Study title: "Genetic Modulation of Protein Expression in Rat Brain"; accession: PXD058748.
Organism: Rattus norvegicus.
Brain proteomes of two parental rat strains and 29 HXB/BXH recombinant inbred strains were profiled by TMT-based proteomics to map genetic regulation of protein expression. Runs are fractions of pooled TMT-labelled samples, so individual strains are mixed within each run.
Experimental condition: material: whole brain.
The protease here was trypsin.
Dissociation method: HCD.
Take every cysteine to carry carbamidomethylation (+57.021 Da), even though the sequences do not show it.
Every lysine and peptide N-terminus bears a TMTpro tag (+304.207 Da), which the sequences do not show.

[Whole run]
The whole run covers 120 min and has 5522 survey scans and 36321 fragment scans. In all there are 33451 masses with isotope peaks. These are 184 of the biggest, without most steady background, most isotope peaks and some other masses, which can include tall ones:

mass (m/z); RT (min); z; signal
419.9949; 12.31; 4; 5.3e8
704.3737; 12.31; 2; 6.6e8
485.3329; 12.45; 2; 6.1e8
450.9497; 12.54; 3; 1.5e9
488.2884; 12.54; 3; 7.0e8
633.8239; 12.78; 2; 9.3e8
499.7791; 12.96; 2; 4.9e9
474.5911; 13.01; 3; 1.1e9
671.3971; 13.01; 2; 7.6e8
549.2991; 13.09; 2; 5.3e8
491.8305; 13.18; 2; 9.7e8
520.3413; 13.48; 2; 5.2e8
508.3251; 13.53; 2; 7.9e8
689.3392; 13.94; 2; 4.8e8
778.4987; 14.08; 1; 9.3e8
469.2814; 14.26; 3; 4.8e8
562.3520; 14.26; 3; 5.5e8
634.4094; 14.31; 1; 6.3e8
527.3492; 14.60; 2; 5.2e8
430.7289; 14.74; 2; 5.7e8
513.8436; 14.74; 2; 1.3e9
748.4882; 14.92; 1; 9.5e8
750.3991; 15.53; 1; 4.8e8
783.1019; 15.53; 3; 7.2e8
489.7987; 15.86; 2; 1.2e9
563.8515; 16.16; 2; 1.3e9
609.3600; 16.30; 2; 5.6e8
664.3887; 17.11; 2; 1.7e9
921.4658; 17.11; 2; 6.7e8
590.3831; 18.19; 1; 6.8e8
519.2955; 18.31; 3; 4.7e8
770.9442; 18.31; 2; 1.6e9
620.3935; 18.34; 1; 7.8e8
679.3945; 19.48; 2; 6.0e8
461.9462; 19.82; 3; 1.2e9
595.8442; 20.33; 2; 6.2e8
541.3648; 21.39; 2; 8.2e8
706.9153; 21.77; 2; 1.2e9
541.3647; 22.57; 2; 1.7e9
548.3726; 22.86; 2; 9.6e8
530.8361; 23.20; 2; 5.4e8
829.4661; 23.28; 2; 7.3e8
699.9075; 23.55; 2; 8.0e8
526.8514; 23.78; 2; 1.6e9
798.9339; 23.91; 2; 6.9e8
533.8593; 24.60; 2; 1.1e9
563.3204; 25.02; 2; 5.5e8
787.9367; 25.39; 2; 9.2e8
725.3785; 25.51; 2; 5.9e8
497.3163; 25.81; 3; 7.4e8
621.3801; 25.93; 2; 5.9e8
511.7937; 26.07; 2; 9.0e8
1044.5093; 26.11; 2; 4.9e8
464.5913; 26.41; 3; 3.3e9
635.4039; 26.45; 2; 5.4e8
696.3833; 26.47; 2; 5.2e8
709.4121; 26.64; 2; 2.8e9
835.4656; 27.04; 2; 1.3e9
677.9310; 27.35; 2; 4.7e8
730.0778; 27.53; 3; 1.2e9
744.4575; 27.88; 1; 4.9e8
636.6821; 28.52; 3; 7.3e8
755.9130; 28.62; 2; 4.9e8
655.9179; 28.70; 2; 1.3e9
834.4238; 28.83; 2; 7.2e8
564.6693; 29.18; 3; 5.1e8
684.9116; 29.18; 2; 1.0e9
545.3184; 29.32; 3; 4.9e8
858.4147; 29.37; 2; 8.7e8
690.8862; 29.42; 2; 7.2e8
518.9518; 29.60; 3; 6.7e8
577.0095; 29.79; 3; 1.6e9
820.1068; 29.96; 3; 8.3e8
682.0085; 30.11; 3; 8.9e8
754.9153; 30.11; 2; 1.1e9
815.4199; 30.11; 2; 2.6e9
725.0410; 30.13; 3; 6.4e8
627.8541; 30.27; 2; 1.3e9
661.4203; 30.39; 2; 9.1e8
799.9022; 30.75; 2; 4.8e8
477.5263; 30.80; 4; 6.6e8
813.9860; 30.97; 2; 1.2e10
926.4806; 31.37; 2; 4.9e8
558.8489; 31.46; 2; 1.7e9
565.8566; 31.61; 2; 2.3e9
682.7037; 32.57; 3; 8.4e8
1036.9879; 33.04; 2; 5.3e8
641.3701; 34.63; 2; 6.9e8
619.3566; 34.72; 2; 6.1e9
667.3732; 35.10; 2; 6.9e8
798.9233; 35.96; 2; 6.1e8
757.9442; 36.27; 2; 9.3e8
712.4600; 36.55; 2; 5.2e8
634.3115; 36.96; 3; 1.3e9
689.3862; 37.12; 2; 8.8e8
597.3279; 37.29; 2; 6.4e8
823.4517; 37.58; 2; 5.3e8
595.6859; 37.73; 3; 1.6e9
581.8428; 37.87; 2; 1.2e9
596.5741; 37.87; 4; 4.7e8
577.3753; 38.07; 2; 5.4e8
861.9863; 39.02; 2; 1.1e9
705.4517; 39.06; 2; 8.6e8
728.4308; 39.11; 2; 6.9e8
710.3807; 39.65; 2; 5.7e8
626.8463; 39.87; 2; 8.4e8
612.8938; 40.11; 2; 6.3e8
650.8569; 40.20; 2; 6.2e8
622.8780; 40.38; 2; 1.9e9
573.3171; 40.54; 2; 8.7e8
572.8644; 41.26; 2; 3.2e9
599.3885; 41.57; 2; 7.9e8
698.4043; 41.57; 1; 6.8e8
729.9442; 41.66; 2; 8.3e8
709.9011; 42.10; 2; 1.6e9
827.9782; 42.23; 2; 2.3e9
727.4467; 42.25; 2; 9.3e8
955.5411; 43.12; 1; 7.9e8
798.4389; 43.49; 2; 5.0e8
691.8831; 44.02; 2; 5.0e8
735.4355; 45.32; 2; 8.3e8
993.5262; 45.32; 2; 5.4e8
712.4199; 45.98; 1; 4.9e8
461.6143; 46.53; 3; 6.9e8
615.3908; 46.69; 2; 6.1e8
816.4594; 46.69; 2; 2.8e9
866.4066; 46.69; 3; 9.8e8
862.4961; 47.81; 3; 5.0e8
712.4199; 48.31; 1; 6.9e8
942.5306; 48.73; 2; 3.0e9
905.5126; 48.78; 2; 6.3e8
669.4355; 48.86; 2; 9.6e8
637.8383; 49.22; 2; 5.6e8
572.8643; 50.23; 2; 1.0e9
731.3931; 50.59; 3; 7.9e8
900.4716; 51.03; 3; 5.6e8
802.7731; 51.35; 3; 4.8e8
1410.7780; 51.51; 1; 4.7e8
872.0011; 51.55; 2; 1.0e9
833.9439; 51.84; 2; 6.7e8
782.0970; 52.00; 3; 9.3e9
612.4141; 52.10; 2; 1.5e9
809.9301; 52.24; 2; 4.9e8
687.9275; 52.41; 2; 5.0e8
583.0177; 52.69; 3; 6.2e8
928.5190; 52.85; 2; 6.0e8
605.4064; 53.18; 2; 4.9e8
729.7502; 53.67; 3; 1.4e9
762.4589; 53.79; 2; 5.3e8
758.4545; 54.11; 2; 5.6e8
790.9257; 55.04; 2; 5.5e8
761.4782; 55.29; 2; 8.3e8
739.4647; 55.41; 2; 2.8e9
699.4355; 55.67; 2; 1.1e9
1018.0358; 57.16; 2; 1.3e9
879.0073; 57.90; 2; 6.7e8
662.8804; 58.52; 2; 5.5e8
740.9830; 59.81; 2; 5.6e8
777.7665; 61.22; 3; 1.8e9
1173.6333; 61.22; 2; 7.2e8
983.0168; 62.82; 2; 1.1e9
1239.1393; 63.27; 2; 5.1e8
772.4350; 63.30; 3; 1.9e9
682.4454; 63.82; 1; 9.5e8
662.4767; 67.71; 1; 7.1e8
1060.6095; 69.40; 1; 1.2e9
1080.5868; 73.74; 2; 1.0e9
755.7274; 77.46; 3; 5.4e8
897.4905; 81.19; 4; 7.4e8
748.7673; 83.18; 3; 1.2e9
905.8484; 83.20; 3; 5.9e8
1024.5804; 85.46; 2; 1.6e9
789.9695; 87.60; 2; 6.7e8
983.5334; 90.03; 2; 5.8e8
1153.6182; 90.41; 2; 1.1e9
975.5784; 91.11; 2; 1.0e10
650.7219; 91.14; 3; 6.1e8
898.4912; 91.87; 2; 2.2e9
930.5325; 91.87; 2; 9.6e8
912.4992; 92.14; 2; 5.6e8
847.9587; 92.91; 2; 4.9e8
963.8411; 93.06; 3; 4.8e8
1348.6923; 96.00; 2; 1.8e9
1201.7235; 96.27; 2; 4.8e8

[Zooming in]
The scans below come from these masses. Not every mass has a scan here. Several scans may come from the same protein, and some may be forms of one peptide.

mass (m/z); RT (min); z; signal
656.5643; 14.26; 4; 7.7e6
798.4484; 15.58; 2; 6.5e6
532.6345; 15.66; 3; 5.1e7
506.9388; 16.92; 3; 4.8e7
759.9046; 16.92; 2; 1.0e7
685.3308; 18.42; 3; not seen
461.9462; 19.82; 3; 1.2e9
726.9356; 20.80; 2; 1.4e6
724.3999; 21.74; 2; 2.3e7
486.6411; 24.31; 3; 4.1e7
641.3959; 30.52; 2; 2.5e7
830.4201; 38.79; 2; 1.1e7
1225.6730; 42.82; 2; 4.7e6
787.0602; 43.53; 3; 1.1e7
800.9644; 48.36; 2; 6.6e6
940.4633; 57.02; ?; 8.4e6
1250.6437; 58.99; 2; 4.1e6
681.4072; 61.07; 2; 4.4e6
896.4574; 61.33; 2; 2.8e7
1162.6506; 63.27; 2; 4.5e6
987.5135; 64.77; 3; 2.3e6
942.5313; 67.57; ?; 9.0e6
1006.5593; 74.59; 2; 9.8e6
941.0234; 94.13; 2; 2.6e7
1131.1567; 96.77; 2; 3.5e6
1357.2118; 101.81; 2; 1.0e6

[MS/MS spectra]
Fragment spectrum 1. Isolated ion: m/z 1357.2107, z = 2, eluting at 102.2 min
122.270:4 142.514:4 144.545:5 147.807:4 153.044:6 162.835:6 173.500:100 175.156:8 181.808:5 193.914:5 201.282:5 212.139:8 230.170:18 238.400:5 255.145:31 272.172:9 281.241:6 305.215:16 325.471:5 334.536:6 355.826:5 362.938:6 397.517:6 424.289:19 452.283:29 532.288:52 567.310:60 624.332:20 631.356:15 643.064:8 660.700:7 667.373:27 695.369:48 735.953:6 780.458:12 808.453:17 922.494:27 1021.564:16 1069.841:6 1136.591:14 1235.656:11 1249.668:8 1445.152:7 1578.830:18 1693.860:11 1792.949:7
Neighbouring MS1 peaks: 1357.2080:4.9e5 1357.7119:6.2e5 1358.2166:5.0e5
Ions assigned:
272.172,y2
532.288,y4
631.356,y5
452.283,b1
567.310,b2
624.332,b3
695.369,b4
808.453,b5
922.494,b6
1021.564,b7
1136.591,b8
1249.668,b9
255.145,y2-NH3
424.289,a1
667.373,a4
780.458,a5
305.215,intact tag
Possible sequences:
* FDGALNVDLTEFQTNLVPYPR | 0.99
Source protein: Tubulin alpha-1A chain (Tuba1a, P68370) (or a close relative)

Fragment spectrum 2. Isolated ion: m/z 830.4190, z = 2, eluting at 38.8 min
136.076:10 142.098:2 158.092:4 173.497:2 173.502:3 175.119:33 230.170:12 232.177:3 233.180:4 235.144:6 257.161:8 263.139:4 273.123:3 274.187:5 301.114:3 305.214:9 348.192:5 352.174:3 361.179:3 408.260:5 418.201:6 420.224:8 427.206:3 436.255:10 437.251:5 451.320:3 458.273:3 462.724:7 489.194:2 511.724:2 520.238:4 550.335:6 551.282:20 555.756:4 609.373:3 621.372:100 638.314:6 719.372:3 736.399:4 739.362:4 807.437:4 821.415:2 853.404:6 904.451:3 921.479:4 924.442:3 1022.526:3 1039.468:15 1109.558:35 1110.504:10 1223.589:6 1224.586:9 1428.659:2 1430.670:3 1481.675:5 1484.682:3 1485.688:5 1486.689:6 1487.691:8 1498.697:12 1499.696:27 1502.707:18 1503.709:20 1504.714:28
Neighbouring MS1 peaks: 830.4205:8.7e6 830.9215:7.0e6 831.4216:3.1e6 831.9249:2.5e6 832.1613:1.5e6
Ions assigned:
175.119,y1
274.187,y2
437.251,y3
550.335,y4
621.372,y5
736.399,y6
807.437,y7
921.479,y8
1022.526,y9
1109.558,y10
1224.586,y11
436.255,b1
551.282,b2
638.314,b3
739.362,b4
853.404,b5
924.442,b6
1039.468,b7
1110.504,b8
1223.589,b9
158.092,y1-NH3
257.161,y2-NH3
420.224,y3-NH3
719.372,y6-NH3
904.451,y8-NH3
408.260,a1
821.415,p-H2O^2
235.144,int(YV-CO)
263.139,int(YV)
301.114,int(NAD)
348.192,int(ALY)
136.076,immonium Y
305.214,intact tag
Possible sequences:
* MDSTNADALYVR | 0.99
Source protein: DnaJ homolog subfamily C member 7 (Dnajc7, A0A0G2K435)

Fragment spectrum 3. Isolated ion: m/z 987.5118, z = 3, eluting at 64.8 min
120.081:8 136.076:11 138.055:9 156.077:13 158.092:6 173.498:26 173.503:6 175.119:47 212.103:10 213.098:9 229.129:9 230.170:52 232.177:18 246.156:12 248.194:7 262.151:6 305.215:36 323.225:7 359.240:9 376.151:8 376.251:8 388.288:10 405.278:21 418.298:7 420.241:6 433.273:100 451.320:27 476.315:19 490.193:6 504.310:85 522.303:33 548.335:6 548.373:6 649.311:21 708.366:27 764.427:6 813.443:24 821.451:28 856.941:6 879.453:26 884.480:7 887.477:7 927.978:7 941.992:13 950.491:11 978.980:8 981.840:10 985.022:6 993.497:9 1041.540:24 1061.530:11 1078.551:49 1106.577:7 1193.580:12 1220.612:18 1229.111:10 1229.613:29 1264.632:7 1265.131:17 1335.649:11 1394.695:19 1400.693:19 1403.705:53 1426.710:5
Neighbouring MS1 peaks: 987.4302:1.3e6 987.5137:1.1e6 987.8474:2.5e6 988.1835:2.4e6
Ions assigned:
175.119,y1
246.156,y2
359.240,y3
522.303,y4
708.366,y6
821.451,y7
950.491,y8
1078.551,y9
1193.580,y10
813.443,y11^2
927.978,y13^2
1041.540,y15^2
1229.111,y18^2
1264.632,y19^2
433.273,b1
504.310,b2
764.427,b4
879.453,b5
993.497,b6
1106.577,b7
1220.612,b8
1335.649,b9
884.480,b10^2
941.992,b11^2
158.092,y1-NH3
229.129,y2-NH3
1061.530,y9-NH3
405.278,a1
476.315,a2
981.840,p-NH3^3
376.151,int(PYD)
490.193,int(PYDN)
548.335,int(DK)
136.076,immonium Y
305.215,intact tag
1229.613,y18^2 isotope
1265.131,y19^2 isotope
Possible sequences:
* QAPYDNLNDKDQELGEYLAR | 0.99
Source protein: Secretogranin-2 (Scg2, P10362)

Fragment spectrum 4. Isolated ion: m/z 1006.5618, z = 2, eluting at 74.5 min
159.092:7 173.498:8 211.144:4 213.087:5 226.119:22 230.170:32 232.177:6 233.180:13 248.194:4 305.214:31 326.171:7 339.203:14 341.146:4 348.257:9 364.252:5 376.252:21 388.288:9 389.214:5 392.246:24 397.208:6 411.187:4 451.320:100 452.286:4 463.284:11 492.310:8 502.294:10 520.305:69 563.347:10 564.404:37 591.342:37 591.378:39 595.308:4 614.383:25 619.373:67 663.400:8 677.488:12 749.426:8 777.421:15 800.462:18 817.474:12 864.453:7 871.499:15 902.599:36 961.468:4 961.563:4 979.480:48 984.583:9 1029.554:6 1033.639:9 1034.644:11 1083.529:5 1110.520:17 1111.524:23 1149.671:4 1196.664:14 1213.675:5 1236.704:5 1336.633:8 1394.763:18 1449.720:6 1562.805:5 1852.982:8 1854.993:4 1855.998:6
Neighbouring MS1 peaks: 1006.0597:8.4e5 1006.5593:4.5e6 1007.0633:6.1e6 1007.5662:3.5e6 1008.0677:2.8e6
Ions assigned:
451.320,y1
564.404,y2
677.488,y3
902.599,y5
1033.639,y6
392.246,b1
520.305,b2
591.342,b3
777.421,b4
864.453,b5
979.480,b6
1110.520,b7
502.294,b2-H2O
961.468,b6-H2O
364.252,a1
492.310,a2
563.347,a3
749.426,a4
226.119,int(PQ)
339.203,int(PQI)
452.286,int(PQII)
159.092,immonium W
305.214,intact tag
1034.644,y6 isotope
1111.524,b7 isotope
Possible sequences:
* SQAWSDMPQIIK | 0.99
Source protein: CRACD like (Cracdl, A0A8I6AQQ3)

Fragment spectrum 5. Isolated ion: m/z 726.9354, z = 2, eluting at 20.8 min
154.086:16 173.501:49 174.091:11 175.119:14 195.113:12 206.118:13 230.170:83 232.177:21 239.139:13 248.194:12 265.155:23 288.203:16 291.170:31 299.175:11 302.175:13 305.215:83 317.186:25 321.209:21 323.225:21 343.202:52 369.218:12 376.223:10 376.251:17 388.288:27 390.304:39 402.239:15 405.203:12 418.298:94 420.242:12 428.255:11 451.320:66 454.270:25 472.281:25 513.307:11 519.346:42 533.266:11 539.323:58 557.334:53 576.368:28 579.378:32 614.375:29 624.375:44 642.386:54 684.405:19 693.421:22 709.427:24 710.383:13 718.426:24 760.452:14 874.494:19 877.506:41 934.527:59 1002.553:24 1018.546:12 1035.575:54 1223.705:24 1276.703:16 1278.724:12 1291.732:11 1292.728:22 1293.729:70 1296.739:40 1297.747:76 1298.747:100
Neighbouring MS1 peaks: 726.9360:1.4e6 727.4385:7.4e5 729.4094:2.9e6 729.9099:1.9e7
Ions assigned:
451.320,y1
579.378,y2
693.421,y3
877.506,y5
934.527,y6
1035.575,y7
418.298,b1
519.346,b2
576.368,b3
760.452,b5
874.494,b6
1002.553,b7
1018.546,y7-NH3
390.304,a1
718.426,p-NH3^2
305.215,intact tag
Possible sequences:
* LTGPSNQK | 0.99
Source protein: Secretogranin-2 (Scg2, P10362)

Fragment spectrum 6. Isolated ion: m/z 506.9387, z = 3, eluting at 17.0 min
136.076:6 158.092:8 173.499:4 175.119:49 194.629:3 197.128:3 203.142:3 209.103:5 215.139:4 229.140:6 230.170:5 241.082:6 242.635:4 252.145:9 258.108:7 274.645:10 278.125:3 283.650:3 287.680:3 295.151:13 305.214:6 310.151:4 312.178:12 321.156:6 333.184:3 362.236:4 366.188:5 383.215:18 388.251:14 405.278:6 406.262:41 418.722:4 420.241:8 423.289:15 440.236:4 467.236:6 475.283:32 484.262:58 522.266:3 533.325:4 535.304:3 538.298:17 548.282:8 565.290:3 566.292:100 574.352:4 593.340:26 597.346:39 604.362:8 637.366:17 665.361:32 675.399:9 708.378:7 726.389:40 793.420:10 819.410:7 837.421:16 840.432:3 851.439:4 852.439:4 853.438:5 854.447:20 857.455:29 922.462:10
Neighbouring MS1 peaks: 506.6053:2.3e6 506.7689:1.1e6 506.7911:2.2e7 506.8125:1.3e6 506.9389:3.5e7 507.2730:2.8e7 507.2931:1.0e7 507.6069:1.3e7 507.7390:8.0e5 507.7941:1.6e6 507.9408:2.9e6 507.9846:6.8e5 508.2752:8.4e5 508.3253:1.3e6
Ions assigned:
175.119,y1
312.178,y2
383.215,y3
484.262,y4
242.635,y4^2
597.346,y5
726.389,y6
854.447,y7
406.262,b1
566.292,b2
665.361,b3
793.420,b4
922.462,b5
158.092,y1-NH3
295.151,y2-NH3
366.188,y3-NH3
467.236,y4-NH3
708.378,y6-H2O
837.421,y7-NH3
418.722,y7-H2O^2
548.282,b2-H2O
538.298,a2
637.366,a3
197.128,int(IT-H2O)
209.103,int(AH)
215.139,int(IT)
258.108,int(QE)
310.151,int(TAH)
305.214,intact tag
Possible sequences:
* TCVQEITAHR | 0.99
Source protein: Striatin-3 (Strn3, P58405)

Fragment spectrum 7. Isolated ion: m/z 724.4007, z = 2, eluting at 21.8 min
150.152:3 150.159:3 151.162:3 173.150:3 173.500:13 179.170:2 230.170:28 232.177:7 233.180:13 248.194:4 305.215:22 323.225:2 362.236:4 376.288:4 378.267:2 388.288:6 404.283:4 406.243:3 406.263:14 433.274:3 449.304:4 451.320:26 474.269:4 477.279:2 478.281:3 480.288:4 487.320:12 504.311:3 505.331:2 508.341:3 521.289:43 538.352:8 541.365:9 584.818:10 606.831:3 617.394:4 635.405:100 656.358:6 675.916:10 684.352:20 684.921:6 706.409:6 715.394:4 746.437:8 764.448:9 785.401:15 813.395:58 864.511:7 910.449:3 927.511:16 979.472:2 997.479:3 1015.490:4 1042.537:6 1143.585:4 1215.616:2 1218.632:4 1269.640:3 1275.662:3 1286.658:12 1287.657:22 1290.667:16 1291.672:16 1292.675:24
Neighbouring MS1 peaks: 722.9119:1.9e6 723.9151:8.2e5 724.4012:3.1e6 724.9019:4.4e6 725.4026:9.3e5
Ions assigned:
451.320,y1
538.352,y2
635.405,y3
764.448,y4
927.511,y5
1042.537,y6
406.263,b1
521.289,b2
684.352,b3
813.395,b4
910.449,b5
997.479,b6
617.394,y3-H2O
746.437,y4-H2O
979.472,b6-H2O
378.267,a1
656.358,a3
785.401,a4
715.394,p-H2O^2
305.215,intact tag
Possible sequences:
* TDYEPSK | 0.99
Source protein: Pleckstrin homology domain containing A6 (Plekha6, A0A8I6AI30)

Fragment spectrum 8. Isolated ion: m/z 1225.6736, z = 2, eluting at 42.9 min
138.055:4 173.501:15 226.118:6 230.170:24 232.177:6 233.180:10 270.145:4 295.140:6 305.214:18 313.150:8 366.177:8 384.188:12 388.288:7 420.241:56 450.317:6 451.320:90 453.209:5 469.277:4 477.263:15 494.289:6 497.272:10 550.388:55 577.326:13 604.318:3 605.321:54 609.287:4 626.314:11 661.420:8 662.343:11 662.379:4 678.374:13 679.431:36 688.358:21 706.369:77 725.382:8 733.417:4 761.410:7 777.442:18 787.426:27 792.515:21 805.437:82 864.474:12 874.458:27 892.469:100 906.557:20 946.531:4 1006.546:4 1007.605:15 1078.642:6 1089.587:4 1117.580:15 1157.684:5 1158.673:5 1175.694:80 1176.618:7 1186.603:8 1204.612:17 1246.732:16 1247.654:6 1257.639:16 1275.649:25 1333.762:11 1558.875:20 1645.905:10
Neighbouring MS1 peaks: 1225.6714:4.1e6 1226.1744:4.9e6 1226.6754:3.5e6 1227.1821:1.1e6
Ions assigned:
451.320,y1
550.388,y2
679.431,y3
792.515,y4
906.557,y5
1007.605,y6
1078.642,y7
1175.694,y8
1246.732,y9
1333.762,y10
1558.875,y12
1645.905,y13
420.241,b1
477.263,b2
605.321,b3
706.369,b4
805.437,b5
892.469,b6
1117.580,b8
1204.612,b9
1275.649,b10
661.420,y3-H2O
1157.684,y8-H2O
1158.673,y8-NH3
864.474,y14-NH3^2
688.358,b4-H2O
787.426,b5-H2O
874.458,b6-H2O
1186.603,b9-H2O
1257.639,b10-H2O
577.326,a3
678.374,a4
777.442,a5
1089.587,a8
1176.618,a9
1247.654,a10
226.118,int(PQ)
270.145,int(PAT)
295.140,int(SPQ-H2O)
313.150,int(SPQ)
384.188,int(PQSA)
497.272,int(PATNL)
626.314,int(PATNLE)
305.214,intact tag
Possible sequences:
* DGQTVSPQSAPATNLEVK | 0.99
Source protein: Electroneutral sodium bicarbonate exchanger 1 (Slc4a8, Q6RVG2)

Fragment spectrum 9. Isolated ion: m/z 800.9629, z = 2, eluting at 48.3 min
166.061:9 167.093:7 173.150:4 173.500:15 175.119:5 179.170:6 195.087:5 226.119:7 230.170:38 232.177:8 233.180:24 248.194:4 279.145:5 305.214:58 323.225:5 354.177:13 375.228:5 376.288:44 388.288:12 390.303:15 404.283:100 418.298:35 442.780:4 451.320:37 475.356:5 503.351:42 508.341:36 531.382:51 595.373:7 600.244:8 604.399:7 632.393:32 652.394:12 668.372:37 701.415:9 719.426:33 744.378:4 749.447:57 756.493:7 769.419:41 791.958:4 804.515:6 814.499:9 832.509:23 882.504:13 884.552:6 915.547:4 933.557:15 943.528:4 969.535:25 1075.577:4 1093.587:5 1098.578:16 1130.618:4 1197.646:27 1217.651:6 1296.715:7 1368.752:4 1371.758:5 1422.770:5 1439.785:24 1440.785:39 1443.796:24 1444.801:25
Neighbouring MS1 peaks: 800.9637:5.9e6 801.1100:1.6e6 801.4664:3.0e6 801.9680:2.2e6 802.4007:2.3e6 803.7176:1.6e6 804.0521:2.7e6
Ions assigned:
451.320,y1
508.341,y2
668.372,y3
769.419,y4
882.504,y5
969.535,y6
1098.578,y7
1197.646,y8
404.283,b1
503.351,b2
632.393,b3
719.426,b4
832.509,b5
933.557,b6
1093.587,b7
701.415,b4-H2O
814.499,b5-H2O
915.547,b6-H2O
1075.577,b7-H2O
376.288,a1
475.356,a2
604.399,a3
804.515,a5
791.958,p-H2O^2
305.214,intact tag
Possible sequences:
* VVESLTCGK | 0.99
Source protein: Tudor domain-containing protein 7 (Tdrd7, Q9R1R4)

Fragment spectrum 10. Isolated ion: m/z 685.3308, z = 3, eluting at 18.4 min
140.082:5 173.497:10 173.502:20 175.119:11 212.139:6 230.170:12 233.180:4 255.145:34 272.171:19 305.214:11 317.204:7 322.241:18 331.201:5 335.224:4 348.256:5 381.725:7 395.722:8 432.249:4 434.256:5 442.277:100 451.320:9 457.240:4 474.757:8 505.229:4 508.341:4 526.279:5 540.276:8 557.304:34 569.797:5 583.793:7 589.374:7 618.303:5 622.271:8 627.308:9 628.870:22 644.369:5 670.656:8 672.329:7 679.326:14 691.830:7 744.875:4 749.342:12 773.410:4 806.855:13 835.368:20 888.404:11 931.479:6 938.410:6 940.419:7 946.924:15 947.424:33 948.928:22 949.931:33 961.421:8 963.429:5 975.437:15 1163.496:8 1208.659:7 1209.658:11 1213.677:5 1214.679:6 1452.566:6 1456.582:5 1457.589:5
Ions assigned:
175.119,y1
272.171,y2
442.277,y4
557.304,y5
672.329,y6
888.404,y8
975.437,y9
1163.496,y11
331.201,b3^2
395.722,b4^2
474.757,b6^2
540.276,b7^2
583.793,b8^2
627.308,b9^2
691.830,b10^2
749.342,b11^2
806.855,b12^2
835.368,b13^2
255.145,y2-NH3
644.369,b3-NH3
773.410,b4-NH3
931.479,b6-NH3
618.303,b9-H2O^2
679.326,p-H2O^3
305.214,intact tag
Possible sequences:
* RAEETGMSSEDDGLPR | 0.99
Source protein: CRACD like (Cracdl, A0A8I6AQQ3)

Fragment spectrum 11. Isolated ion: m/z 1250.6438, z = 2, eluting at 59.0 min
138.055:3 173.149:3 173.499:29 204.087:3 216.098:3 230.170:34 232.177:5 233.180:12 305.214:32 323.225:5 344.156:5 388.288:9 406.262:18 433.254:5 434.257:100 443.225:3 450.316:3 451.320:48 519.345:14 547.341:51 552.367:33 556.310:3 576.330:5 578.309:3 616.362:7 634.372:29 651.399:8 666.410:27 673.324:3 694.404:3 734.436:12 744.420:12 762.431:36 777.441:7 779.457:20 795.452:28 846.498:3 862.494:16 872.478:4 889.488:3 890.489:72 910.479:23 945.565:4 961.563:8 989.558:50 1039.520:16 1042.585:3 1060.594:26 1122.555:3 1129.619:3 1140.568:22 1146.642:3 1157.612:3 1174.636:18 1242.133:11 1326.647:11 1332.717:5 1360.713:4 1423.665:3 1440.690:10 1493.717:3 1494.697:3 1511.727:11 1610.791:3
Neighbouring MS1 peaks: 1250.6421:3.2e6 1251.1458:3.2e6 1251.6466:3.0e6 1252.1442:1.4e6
Ions assigned:
451.320,y1
552.367,y2
666.410,y3
795.452,y4
910.479,y5
1039.520,y6
1140.568,y7
1326.647,y8
1440.690,y9
1511.727,y10
1610.791,y11
434.257,b1
547.341,b2
634.372,b3
762.431,b4
890.489,b5
989.558,b6
1060.594,b7
1174.636,b8
1360.713,b9
777.441,y4-H2O
1122.555,y7-H2O
1423.665,y9-NH3
1493.717,y10-H2O
1494.697,y10-NH3
616.362,b3-H2O
744.420,b4-H2O
872.478,b5-H2O
1042.585,b7-H2O
1157.612,b8-NH3
406.262,a1
519.345,a2
734.436,a4
862.494,a5
961.563,a6
1146.642,a8
1332.717,a9
1242.133,p-NH3^2
216.098,int(SQ)
344.156,int(SQQ)
443.225,int(SQQV)
305.214,intact tag
Possible sequences:
* EISQQVANWTEDENTK | 0.99
Source protein: Polyamine oxidase (Paox, A0A8I6AEP5)

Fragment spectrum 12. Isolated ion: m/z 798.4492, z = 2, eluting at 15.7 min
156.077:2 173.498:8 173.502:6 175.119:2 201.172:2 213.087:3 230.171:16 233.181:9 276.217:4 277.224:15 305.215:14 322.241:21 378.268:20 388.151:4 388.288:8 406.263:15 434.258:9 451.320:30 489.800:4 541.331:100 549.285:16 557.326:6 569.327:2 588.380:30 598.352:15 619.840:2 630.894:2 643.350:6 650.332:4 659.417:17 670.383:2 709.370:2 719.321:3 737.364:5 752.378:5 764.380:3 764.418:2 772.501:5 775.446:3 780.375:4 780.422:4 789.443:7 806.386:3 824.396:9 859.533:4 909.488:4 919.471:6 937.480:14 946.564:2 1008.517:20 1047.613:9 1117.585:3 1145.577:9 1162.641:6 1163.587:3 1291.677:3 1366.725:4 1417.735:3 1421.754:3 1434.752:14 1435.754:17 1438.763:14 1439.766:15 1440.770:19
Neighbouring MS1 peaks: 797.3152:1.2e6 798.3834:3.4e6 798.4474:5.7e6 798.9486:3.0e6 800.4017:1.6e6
Ions assigned:
451.320,y1
588.380,y2
659.417,y3
772.501,y4
859.533,y5
946.564,y6
1047.613,y7
1162.641,y8
434.258,b1
549.285,b2
650.332,b3
737.364,b4
824.396,b5
937.480,b6
1008.517,b7
1145.577,b8
806.386,b5-H2O
919.471,b6-H2O
406.263,a1
709.370,a4
909.488,a6
1117.585,a8
789.443,p-H2O^2
305.215,intact tag
Possible sequences:
* EDTSSLAHK | 0.99
Source protein: Major facilitator superfamily domain-containing protein 4A (Mfsd4a, A0A0G2K6P5)

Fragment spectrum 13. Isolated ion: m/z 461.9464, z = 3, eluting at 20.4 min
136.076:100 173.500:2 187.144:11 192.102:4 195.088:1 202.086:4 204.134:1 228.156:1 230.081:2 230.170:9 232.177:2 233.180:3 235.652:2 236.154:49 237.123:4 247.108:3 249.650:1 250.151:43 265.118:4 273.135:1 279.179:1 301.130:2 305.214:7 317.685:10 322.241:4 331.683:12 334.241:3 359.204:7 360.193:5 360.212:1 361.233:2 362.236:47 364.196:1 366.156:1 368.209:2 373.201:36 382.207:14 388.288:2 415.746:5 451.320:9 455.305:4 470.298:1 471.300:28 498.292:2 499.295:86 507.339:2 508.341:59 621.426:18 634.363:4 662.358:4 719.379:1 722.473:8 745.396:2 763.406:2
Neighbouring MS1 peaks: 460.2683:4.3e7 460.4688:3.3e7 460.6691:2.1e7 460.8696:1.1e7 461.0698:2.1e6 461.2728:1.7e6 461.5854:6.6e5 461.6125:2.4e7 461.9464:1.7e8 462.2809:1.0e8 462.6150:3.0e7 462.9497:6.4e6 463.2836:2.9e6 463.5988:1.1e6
Ions assigned:
451.320,y1
508.341,y2
621.426,y3
722.473,y4
362.236,b1
499.295,b2
250.151,b2^2
662.358,b3
331.683,b3^2
763.406,b4
382.207,b4^2
745.396,b4-H2O
373.201,b4-H2O^2
334.241,a1
471.300,a2
634.363,a3
237.123,int(YT-CO)
247.108,int(YT-H2O)
265.118,int(YT)
273.135,int(HY-CO)
301.130,int(HY)
136.076,immonium Y
305.214,intact tag
Possible sequences:
* GHYTIGK | 0.99
Source protein: Tubulin alpha-1A chain (Tuba1a, P68370) (or a close relative)

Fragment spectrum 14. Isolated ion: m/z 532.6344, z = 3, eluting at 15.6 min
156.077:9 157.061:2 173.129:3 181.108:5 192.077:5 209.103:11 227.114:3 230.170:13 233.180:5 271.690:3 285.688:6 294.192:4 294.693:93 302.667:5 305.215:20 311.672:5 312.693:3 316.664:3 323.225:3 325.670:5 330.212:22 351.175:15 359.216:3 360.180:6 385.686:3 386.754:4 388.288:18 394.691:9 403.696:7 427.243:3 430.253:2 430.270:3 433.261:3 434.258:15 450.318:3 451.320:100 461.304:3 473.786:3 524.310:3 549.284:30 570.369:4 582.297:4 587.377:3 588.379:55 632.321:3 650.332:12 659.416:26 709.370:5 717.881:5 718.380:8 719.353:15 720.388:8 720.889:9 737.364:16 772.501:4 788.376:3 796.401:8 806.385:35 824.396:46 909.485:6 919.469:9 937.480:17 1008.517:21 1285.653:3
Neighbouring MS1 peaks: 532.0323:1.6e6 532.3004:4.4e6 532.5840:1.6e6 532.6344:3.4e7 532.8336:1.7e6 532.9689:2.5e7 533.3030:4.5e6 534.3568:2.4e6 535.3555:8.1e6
The same neutral mass as scan 12, in a different charge state and at about the same time. The peaks in common include that scan's b4, b5, b6, b7, y1, y2, y3 and y4.
Ions assigned:
451.320,y1
588.379,y2
294.693,y2^2
659.416,y3
330.212,y3^2
772.501,y4
386.754,y4^2
430.270,y5^2
473.786,y6^2
524.310,y7^2
434.258,b1
549.284,b2
650.332,b3
737.364,b4
824.396,b5
937.480,b6
1008.517,b7
570.369,y2-H2O
632.321,b3-H2O
719.353,b4-H2O
806.385,b5-H2O
919.469,b6-H2O
709.370,a4
796.401,a5
909.485,a6
181.108,int(AH-CO)
209.103,int(AH)
305.215,intact tag
Possible sequences:
* EDTSSLAHK | 0.99
Source protein: Major facilitator superfamily domain-containing protein 4A (Mfsd4a, A0A0G2K6P5)

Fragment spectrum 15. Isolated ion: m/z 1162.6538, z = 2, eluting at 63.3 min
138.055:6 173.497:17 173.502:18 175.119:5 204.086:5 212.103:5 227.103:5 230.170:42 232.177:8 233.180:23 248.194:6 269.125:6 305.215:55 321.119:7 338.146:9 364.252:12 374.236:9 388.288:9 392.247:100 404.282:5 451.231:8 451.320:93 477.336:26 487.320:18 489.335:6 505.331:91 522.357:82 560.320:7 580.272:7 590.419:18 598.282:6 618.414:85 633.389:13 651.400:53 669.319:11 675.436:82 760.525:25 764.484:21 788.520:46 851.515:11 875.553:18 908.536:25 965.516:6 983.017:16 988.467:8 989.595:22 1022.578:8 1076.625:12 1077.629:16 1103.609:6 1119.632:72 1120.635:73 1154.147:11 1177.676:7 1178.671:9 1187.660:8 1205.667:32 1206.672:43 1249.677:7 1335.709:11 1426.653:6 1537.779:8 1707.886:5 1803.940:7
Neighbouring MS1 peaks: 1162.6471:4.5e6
Ions assigned:
451.320,y1
522.357,y2
651.400,y3
764.484,y4
851.515,y5
908.536,y6
1022.578,y7
1119.632,y8
560.320,y8^2
1335.709,y10
392.247,b1
505.331,b2
618.414,b3
675.436,b4
788.520,b5
875.553,b6
989.595,b7
1076.625,b8
1205.667,b9
633.389,y3-H2O
487.320,b2-H2O
1187.660,b9-H2O
364.252,a1
477.336,a2
590.419,a3
760.525,a5
1177.676,a9
1154.147,p-NH3^2
212.103,int(PN)
227.103,int(EP)
269.125,int(PNG)
598.282,int(PNGSIE)
305.215,intact tag
1077.629,b8 isotope
1120.635,y8 isotope
1178.671,a9 isotope
1206.672,b9 isotope
Possible sequences:
* SLLGLSNSEPNGSIEAK | 0.99
Source protein: Striatin-3 (Strn3, P58405)

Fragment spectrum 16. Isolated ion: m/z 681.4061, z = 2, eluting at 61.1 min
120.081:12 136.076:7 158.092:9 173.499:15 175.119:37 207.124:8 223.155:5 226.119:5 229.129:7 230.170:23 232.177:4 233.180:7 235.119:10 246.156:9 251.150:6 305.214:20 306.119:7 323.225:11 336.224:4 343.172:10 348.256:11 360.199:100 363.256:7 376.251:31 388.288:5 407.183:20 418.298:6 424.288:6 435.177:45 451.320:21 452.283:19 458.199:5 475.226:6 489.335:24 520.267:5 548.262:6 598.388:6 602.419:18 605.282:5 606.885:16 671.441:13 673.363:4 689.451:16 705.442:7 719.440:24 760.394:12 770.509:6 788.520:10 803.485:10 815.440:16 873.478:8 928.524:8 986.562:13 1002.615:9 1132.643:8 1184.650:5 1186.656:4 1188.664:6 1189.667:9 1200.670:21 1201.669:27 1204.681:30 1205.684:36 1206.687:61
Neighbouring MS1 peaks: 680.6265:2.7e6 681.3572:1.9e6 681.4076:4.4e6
Ions assigned:
175.119,y1
246.156,y2
360.199,y3
475.226,y4
673.363,y6
760.394,y7
873.478,y8
986.562,y9
376.251,b1
489.335,b2
602.419,b3
689.451,b4
788.520,b5
1002.615,b7
158.092,y1-NH3
229.129,y2-NH3
343.172,y3-NH3
458.199,y4-NH3
671.441,b4-H2O
770.509,b5-H2O
348.256,a1
305.214,intact tag
Possible sequences:
* ALLSVVDNAR | 0.99
Source protein: 5'-3' exonuclease PLD3 (Pld3, Q5FVH2)

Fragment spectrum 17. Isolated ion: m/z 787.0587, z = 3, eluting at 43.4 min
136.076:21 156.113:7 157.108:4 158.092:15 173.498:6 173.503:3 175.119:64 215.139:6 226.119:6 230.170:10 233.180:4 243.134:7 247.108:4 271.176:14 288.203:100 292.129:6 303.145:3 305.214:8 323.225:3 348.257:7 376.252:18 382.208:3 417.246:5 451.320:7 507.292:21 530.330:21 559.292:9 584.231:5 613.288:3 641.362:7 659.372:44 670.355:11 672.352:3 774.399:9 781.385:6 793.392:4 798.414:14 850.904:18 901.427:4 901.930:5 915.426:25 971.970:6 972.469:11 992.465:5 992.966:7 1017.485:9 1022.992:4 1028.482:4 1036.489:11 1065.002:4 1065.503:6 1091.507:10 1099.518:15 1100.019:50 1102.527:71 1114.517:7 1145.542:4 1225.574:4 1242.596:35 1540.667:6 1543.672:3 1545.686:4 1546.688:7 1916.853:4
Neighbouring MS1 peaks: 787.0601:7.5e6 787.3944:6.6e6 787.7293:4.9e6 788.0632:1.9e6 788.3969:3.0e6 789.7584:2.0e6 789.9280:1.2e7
Ions assigned:
175.119,y1
288.203,y2
417.246,y3
530.330,y4
659.372,y5
774.399,y6
1017.485,y8
1145.542,y9
1242.596,y10
781.385,y12^2
992.465,y15^2
376.252,b1
507.292,b2
670.355,b3
798.414,b4
559.292,b6^2
793.392,b10^2
850.904,b11^2
915.426,b12^2
971.970,b13^2
1036.489,b14^2
157.108,y1-H2O
158.092,y1-NH3
271.176,y2-NH3
641.362,y5-H2O
1225.574,y10-NH3
613.288,y10-NH3^2
348.257,a1
215.139,int(EL-CO)
226.119,int(PQ)
243.134,int(EL)
292.129,int(YQ)
584.231,int(PQNED)
136.076,immonium Y
305.214,intact tag
972.469,b13^2 isotope
992.966,y15^2 isotope
Possible sequences:
* AMYQYRPQNEDELELR | 0.99
Source protein: Vinexin (Sorbs3, A6HTJ5)

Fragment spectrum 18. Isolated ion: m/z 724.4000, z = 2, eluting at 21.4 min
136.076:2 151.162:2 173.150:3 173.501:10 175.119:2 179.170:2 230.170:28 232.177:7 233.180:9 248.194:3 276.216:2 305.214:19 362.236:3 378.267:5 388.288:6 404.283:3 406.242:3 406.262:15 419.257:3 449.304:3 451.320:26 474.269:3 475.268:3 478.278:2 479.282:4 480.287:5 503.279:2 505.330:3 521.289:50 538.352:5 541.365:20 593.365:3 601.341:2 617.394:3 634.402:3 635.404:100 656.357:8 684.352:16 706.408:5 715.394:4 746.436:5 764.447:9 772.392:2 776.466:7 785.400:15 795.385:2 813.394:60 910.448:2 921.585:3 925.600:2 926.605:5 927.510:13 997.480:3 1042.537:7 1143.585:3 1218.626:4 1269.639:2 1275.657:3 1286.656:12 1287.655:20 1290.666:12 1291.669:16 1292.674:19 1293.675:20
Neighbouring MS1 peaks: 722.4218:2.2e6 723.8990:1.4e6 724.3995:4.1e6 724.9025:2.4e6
Same precursor as scan 7 and at about the same time. The peaks in common include that scan's b5, b6, y1, y2, y3, y4, y5 and y6.
Ions assigned:
451.320,y1
538.352,y2
635.404,y3
764.447,y4
927.510,y5
1042.537,y6
406.262,b1
521.289,b2
684.352,b3
813.394,b4
910.448,b5
997.480,b6
617.394,y3-H2O
746.436,y4-H2O
503.279,b2-H2O
795.385,b4-H2O
378.267,a1
656.357,a3
785.400,a4
715.394,p-H2O^2
136.076,immonium Y
305.214,intact tag
Possible sequences:
* TDYEPSK | 0.99
Source protein: Pleckstrin homology domain containing A6 (Plekha6, A0A8I6AI30)

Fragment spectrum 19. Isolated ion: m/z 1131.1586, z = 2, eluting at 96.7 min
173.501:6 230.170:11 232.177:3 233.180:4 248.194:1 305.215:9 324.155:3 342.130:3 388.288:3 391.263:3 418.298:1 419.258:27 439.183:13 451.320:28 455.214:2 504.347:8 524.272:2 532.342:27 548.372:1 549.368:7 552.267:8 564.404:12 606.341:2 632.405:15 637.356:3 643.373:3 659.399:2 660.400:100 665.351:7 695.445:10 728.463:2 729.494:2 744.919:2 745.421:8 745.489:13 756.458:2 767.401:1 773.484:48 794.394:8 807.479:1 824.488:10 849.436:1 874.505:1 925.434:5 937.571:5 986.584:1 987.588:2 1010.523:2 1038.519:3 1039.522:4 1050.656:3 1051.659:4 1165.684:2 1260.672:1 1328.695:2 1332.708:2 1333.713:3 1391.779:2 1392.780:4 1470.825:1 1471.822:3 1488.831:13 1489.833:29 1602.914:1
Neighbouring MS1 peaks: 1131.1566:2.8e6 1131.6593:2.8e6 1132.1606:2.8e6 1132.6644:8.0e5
Ions assigned:
451.320,y1
564.404,y2
695.445,y3
824.488,y4
937.571,y5
1050.656,y6
1165.684,y7
1391.779,y9
1488.831,y10
744.919,y10^2
419.258,b1
532.342,b2
660.400,b3
773.484,b4
1470.825,y10-H2O
643.373,b3-NH3
756.458,b4-NH3
391.263,a1
504.347,a2
632.405,a3
745.489,a4
324.155,int(PPE)
342.130,int(PED)
439.183,int(PPED)
455.214,int(PEDL)
552.267,int(PPEDL)
665.351,int(PPEDLI)
305.215,intact tag
Possible sequences:
* NLQIPPEDLIEMLK | 0.99
Source protein: Secretogranin-2 (Scg2, P10362)

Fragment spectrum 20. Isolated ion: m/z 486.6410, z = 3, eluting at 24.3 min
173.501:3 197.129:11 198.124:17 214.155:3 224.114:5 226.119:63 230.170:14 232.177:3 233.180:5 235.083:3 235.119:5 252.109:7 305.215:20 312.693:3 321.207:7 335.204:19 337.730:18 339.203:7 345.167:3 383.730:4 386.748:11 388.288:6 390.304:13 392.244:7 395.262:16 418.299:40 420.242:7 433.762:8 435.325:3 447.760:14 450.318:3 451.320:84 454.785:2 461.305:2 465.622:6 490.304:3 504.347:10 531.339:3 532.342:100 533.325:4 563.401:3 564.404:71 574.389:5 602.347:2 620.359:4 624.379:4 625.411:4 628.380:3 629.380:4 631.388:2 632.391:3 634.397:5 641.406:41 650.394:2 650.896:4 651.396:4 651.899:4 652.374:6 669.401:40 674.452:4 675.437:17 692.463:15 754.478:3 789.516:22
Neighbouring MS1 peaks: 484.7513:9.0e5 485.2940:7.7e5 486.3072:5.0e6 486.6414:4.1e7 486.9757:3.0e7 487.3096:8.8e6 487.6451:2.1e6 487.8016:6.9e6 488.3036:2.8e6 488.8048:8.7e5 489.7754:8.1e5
Ions assigned:
451.320,y1
564.404,y2
692.463,y3
789.516,y4
395.262,y4^2
418.299,b1
532.342,b2
669.401,b3
335.204,b3^2
383.730,b4^2
447.760,b5^2
674.452,y3-H2O
675.437,y3-NH3
386.748,y4-NH3^2
651.396,b3-H2O
652.374,b3-NH3
390.304,a1
504.347,a2
641.406,a3
198.124,int(PQ-CO)
224.114,int(NH-CO)
226.119,int(PQ)
235.119,int(HP)
252.109,int(NH)
339.203,int(PQI)
305.215,intact tag
Possible sequences:
* INHPQIK | 0.99
Source protein: Interactor protein for cytohesin exchange factors 1 (Ipcef1, Q80VL0)

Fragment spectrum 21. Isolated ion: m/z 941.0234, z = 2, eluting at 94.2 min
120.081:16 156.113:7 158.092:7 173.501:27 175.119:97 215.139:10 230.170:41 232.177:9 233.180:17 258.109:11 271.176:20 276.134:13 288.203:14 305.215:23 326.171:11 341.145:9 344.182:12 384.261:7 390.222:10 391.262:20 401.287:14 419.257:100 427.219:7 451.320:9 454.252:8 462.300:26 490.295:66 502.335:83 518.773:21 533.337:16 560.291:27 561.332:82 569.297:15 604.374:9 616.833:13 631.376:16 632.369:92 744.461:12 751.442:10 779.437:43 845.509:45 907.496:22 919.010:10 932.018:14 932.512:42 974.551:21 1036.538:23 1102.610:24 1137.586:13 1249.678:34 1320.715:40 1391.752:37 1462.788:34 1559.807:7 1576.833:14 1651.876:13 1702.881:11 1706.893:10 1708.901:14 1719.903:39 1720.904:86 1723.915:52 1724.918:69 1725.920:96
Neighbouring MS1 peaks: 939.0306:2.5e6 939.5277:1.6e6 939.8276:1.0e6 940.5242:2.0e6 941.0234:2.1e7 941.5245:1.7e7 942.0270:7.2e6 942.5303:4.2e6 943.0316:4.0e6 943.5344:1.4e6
Ions assigned:
175.119,y1
288.203,y2
401.287,y3
502.335,y4
631.376,y5
744.461,y6
845.509,y7
974.551,y8
1102.610,y9
1249.678,y10
1320.715,y11
1391.752,y12
1462.788,y13
419.257,b1
490.295,b2
561.332,b3
632.369,b4
779.437,b5
907.496,b6
1036.538,b7
1137.586,b8
158.092,y1-NH3
271.176,y2-NH3
384.261,y3-NH3
616.833,y10-NH3^2
391.262,a1
462.300,a2
533.337,a3
604.374,a4
751.442,a5
932.018,p-H2O^2
932.512,p-NH3^2
215.139,int(TL)
258.109,int(QE)
276.134,int(FQ)
326.171,int(ETL-H2O)
344.182,int(ETL)
120.081,immonium F
305.215,intact tag
Possible sequences:
* NAAAFQETLETLIR | 0.99
Source protein: Glypican 5 (Gpc5, A0ABK0LRH5)

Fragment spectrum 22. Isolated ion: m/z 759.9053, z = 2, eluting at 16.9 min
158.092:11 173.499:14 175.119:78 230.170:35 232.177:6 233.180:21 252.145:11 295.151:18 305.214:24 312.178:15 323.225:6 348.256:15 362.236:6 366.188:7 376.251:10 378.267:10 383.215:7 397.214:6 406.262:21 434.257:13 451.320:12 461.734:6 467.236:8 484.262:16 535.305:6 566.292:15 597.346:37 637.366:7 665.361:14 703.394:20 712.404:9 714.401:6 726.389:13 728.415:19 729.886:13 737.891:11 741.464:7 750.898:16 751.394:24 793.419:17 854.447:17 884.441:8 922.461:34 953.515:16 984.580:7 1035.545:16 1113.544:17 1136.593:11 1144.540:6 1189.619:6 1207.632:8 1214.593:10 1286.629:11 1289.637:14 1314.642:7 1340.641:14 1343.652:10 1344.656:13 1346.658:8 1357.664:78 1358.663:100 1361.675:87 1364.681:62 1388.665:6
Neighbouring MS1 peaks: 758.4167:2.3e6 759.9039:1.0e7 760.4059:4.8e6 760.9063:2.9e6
Same neutral mass as scan 6, in a different charge state and at about the same time. The peaks in common include scan 6's b5, y1, y2, y3, y4, y5, y6 and y7.
Ions assigned:
175.119,y1
312.178,y2
383.215,y3
484.262,y4
597.346,y5
726.389,y6
854.447,y7
953.515,y8
1113.544,y9
406.262,b1
566.292,b2
665.361,b3
793.419,b4
922.461,b5
1035.545,b6
1136.593,b7
1207.632,b8
158.092,y1-NH3
295.151,y2-NH3
366.188,y3-NH3
467.236,y4-NH3
1189.619,b8-H2O
378.267,a1
637.366,a3
750.898,p-H2O^2
751.394,p-NH3^2
305.214,intact tag
Possible sequences:
* TCVQEITAHR | 0.99
Source protein: Striatin-3 (Strn3, P58405)

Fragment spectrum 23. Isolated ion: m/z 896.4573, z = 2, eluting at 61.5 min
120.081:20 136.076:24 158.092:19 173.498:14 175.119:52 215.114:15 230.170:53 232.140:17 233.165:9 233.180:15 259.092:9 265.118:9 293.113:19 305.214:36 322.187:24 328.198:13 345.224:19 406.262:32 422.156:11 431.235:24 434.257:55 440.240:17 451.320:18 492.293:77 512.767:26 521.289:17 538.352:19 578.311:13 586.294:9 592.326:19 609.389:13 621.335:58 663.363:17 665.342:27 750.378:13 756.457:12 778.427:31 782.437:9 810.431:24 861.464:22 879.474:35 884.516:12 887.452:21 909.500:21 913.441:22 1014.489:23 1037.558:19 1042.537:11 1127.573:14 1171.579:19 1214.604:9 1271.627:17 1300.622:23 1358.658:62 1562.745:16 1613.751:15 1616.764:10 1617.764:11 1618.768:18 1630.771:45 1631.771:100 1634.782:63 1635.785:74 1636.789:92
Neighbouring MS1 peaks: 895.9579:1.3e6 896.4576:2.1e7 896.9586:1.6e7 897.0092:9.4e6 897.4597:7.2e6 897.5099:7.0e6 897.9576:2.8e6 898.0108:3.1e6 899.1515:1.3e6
Ions assigned:
175.119,y1
232.140,y2
345.224,y3
492.293,y4
621.335,y5
750.378,y6
913.441,y7
1014.489,y8
1127.573,y9
1214.604,y10
1271.627,y11
1358.658,y12
434.257,b1
521.289,b2
578.311,b3
665.342,b4
778.427,b5
879.474,b6
1042.537,b7
1171.579,b8
1300.622,b9
158.092,y1-NH3
215.114,y2-NH3
328.198,y3-NH3
861.464,b6-H2O
406.262,a1
887.452,p-H2O^2
259.092,int(EE)
265.118,int(TY)
293.113,int(YE)
422.156,int(YEE)
120.081,immonium F
136.076,immonium Y
305.214,intact tag
Possible sequences:
* ESGSLTYEEFLGR | 0.99
Source protein: RING finger protein 141 (Rnf141, Q6IV57)

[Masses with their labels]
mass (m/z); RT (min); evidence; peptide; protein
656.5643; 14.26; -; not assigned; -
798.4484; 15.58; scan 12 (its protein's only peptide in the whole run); EDTSSLAHK; Mfsd4a (rests on one peptide)
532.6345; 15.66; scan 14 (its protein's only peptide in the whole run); EDTSSLAHK; Mfsd4a (rests on one peptide)
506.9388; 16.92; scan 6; TCVQEITAHR; Strn3
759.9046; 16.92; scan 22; TCVQEITAHR; Strn3
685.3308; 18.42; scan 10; RAEETGMSSEDDGLPR; Cracdl
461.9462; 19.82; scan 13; GHYTIGK; Tuba1a (or a close relative)
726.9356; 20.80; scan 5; LTGPSNQK; Scg2
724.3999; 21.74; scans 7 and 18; TDYEPSK; Plekha6
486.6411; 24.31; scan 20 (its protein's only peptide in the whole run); INHPQIK; Ipcef1 (rests on one peptide)
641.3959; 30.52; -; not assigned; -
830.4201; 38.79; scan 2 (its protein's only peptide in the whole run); MDSTNADALYVR; Dnajc7 (rests on one peptide)
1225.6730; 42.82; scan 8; DGQTVSPQSAPATNLEVK; Slc4a8
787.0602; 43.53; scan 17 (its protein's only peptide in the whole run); AMYQYRPQNEDELELR; Sorbs3 (rests on one peptide)
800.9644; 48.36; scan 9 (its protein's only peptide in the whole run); VVESLTCGK; Tdrd7 (rests on one peptide)
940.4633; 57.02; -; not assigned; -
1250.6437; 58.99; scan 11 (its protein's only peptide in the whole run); EISQQVANWTEDENTK; Paox (rests on one peptide)
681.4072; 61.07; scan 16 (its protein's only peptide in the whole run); ALLSVVDNAR; Pld3 (rests on one peptide)
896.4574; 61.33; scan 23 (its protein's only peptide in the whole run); ESGSLTYEEFLGR; Rnf141 (rests on one peptide)
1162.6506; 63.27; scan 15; SLLGLSNSEPNGSIEAK; Strn3
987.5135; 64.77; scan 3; QAPYDNLNDKDQELGEYLAR; Scg2
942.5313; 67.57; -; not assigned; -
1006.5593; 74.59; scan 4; SQAWSDMPQIIK; Cracdl
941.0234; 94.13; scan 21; NAAAFQETLETLIR; Gpc5
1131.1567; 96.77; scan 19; NLQIPPEDLIEMLK; Scg2
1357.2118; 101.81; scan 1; FDGALNVDLTEFQTNLVPYPR; Tuba1a (or a close relative)

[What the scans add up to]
- Scans 1 and 13: 2 peptides of Tubulin alpha-1A chain (Tuba1a, P68370). These scans cover residues 106-112 and 244-264 of its 451 residues. Each could also come from a close relative.
- Scans 3, 5 and 19: 3 peptides of Secretogranin-2 (Scg2, P10362). These scans cover residues 210-217, 359-372 and 493-512 of its 619 residues.
- Scans 4 and 10: 2 peptides of CRACD like (Cracdl, A0A8I6AQQ3). These scans cover residues 173-188 and 1149-1160 of its 1160 residues.
- Scans 6, 15 and 22: 2 peptides of Striatin-3 (Strn3, P58405). These scans cover residues 200-216 and 753-762 of its 794 residues.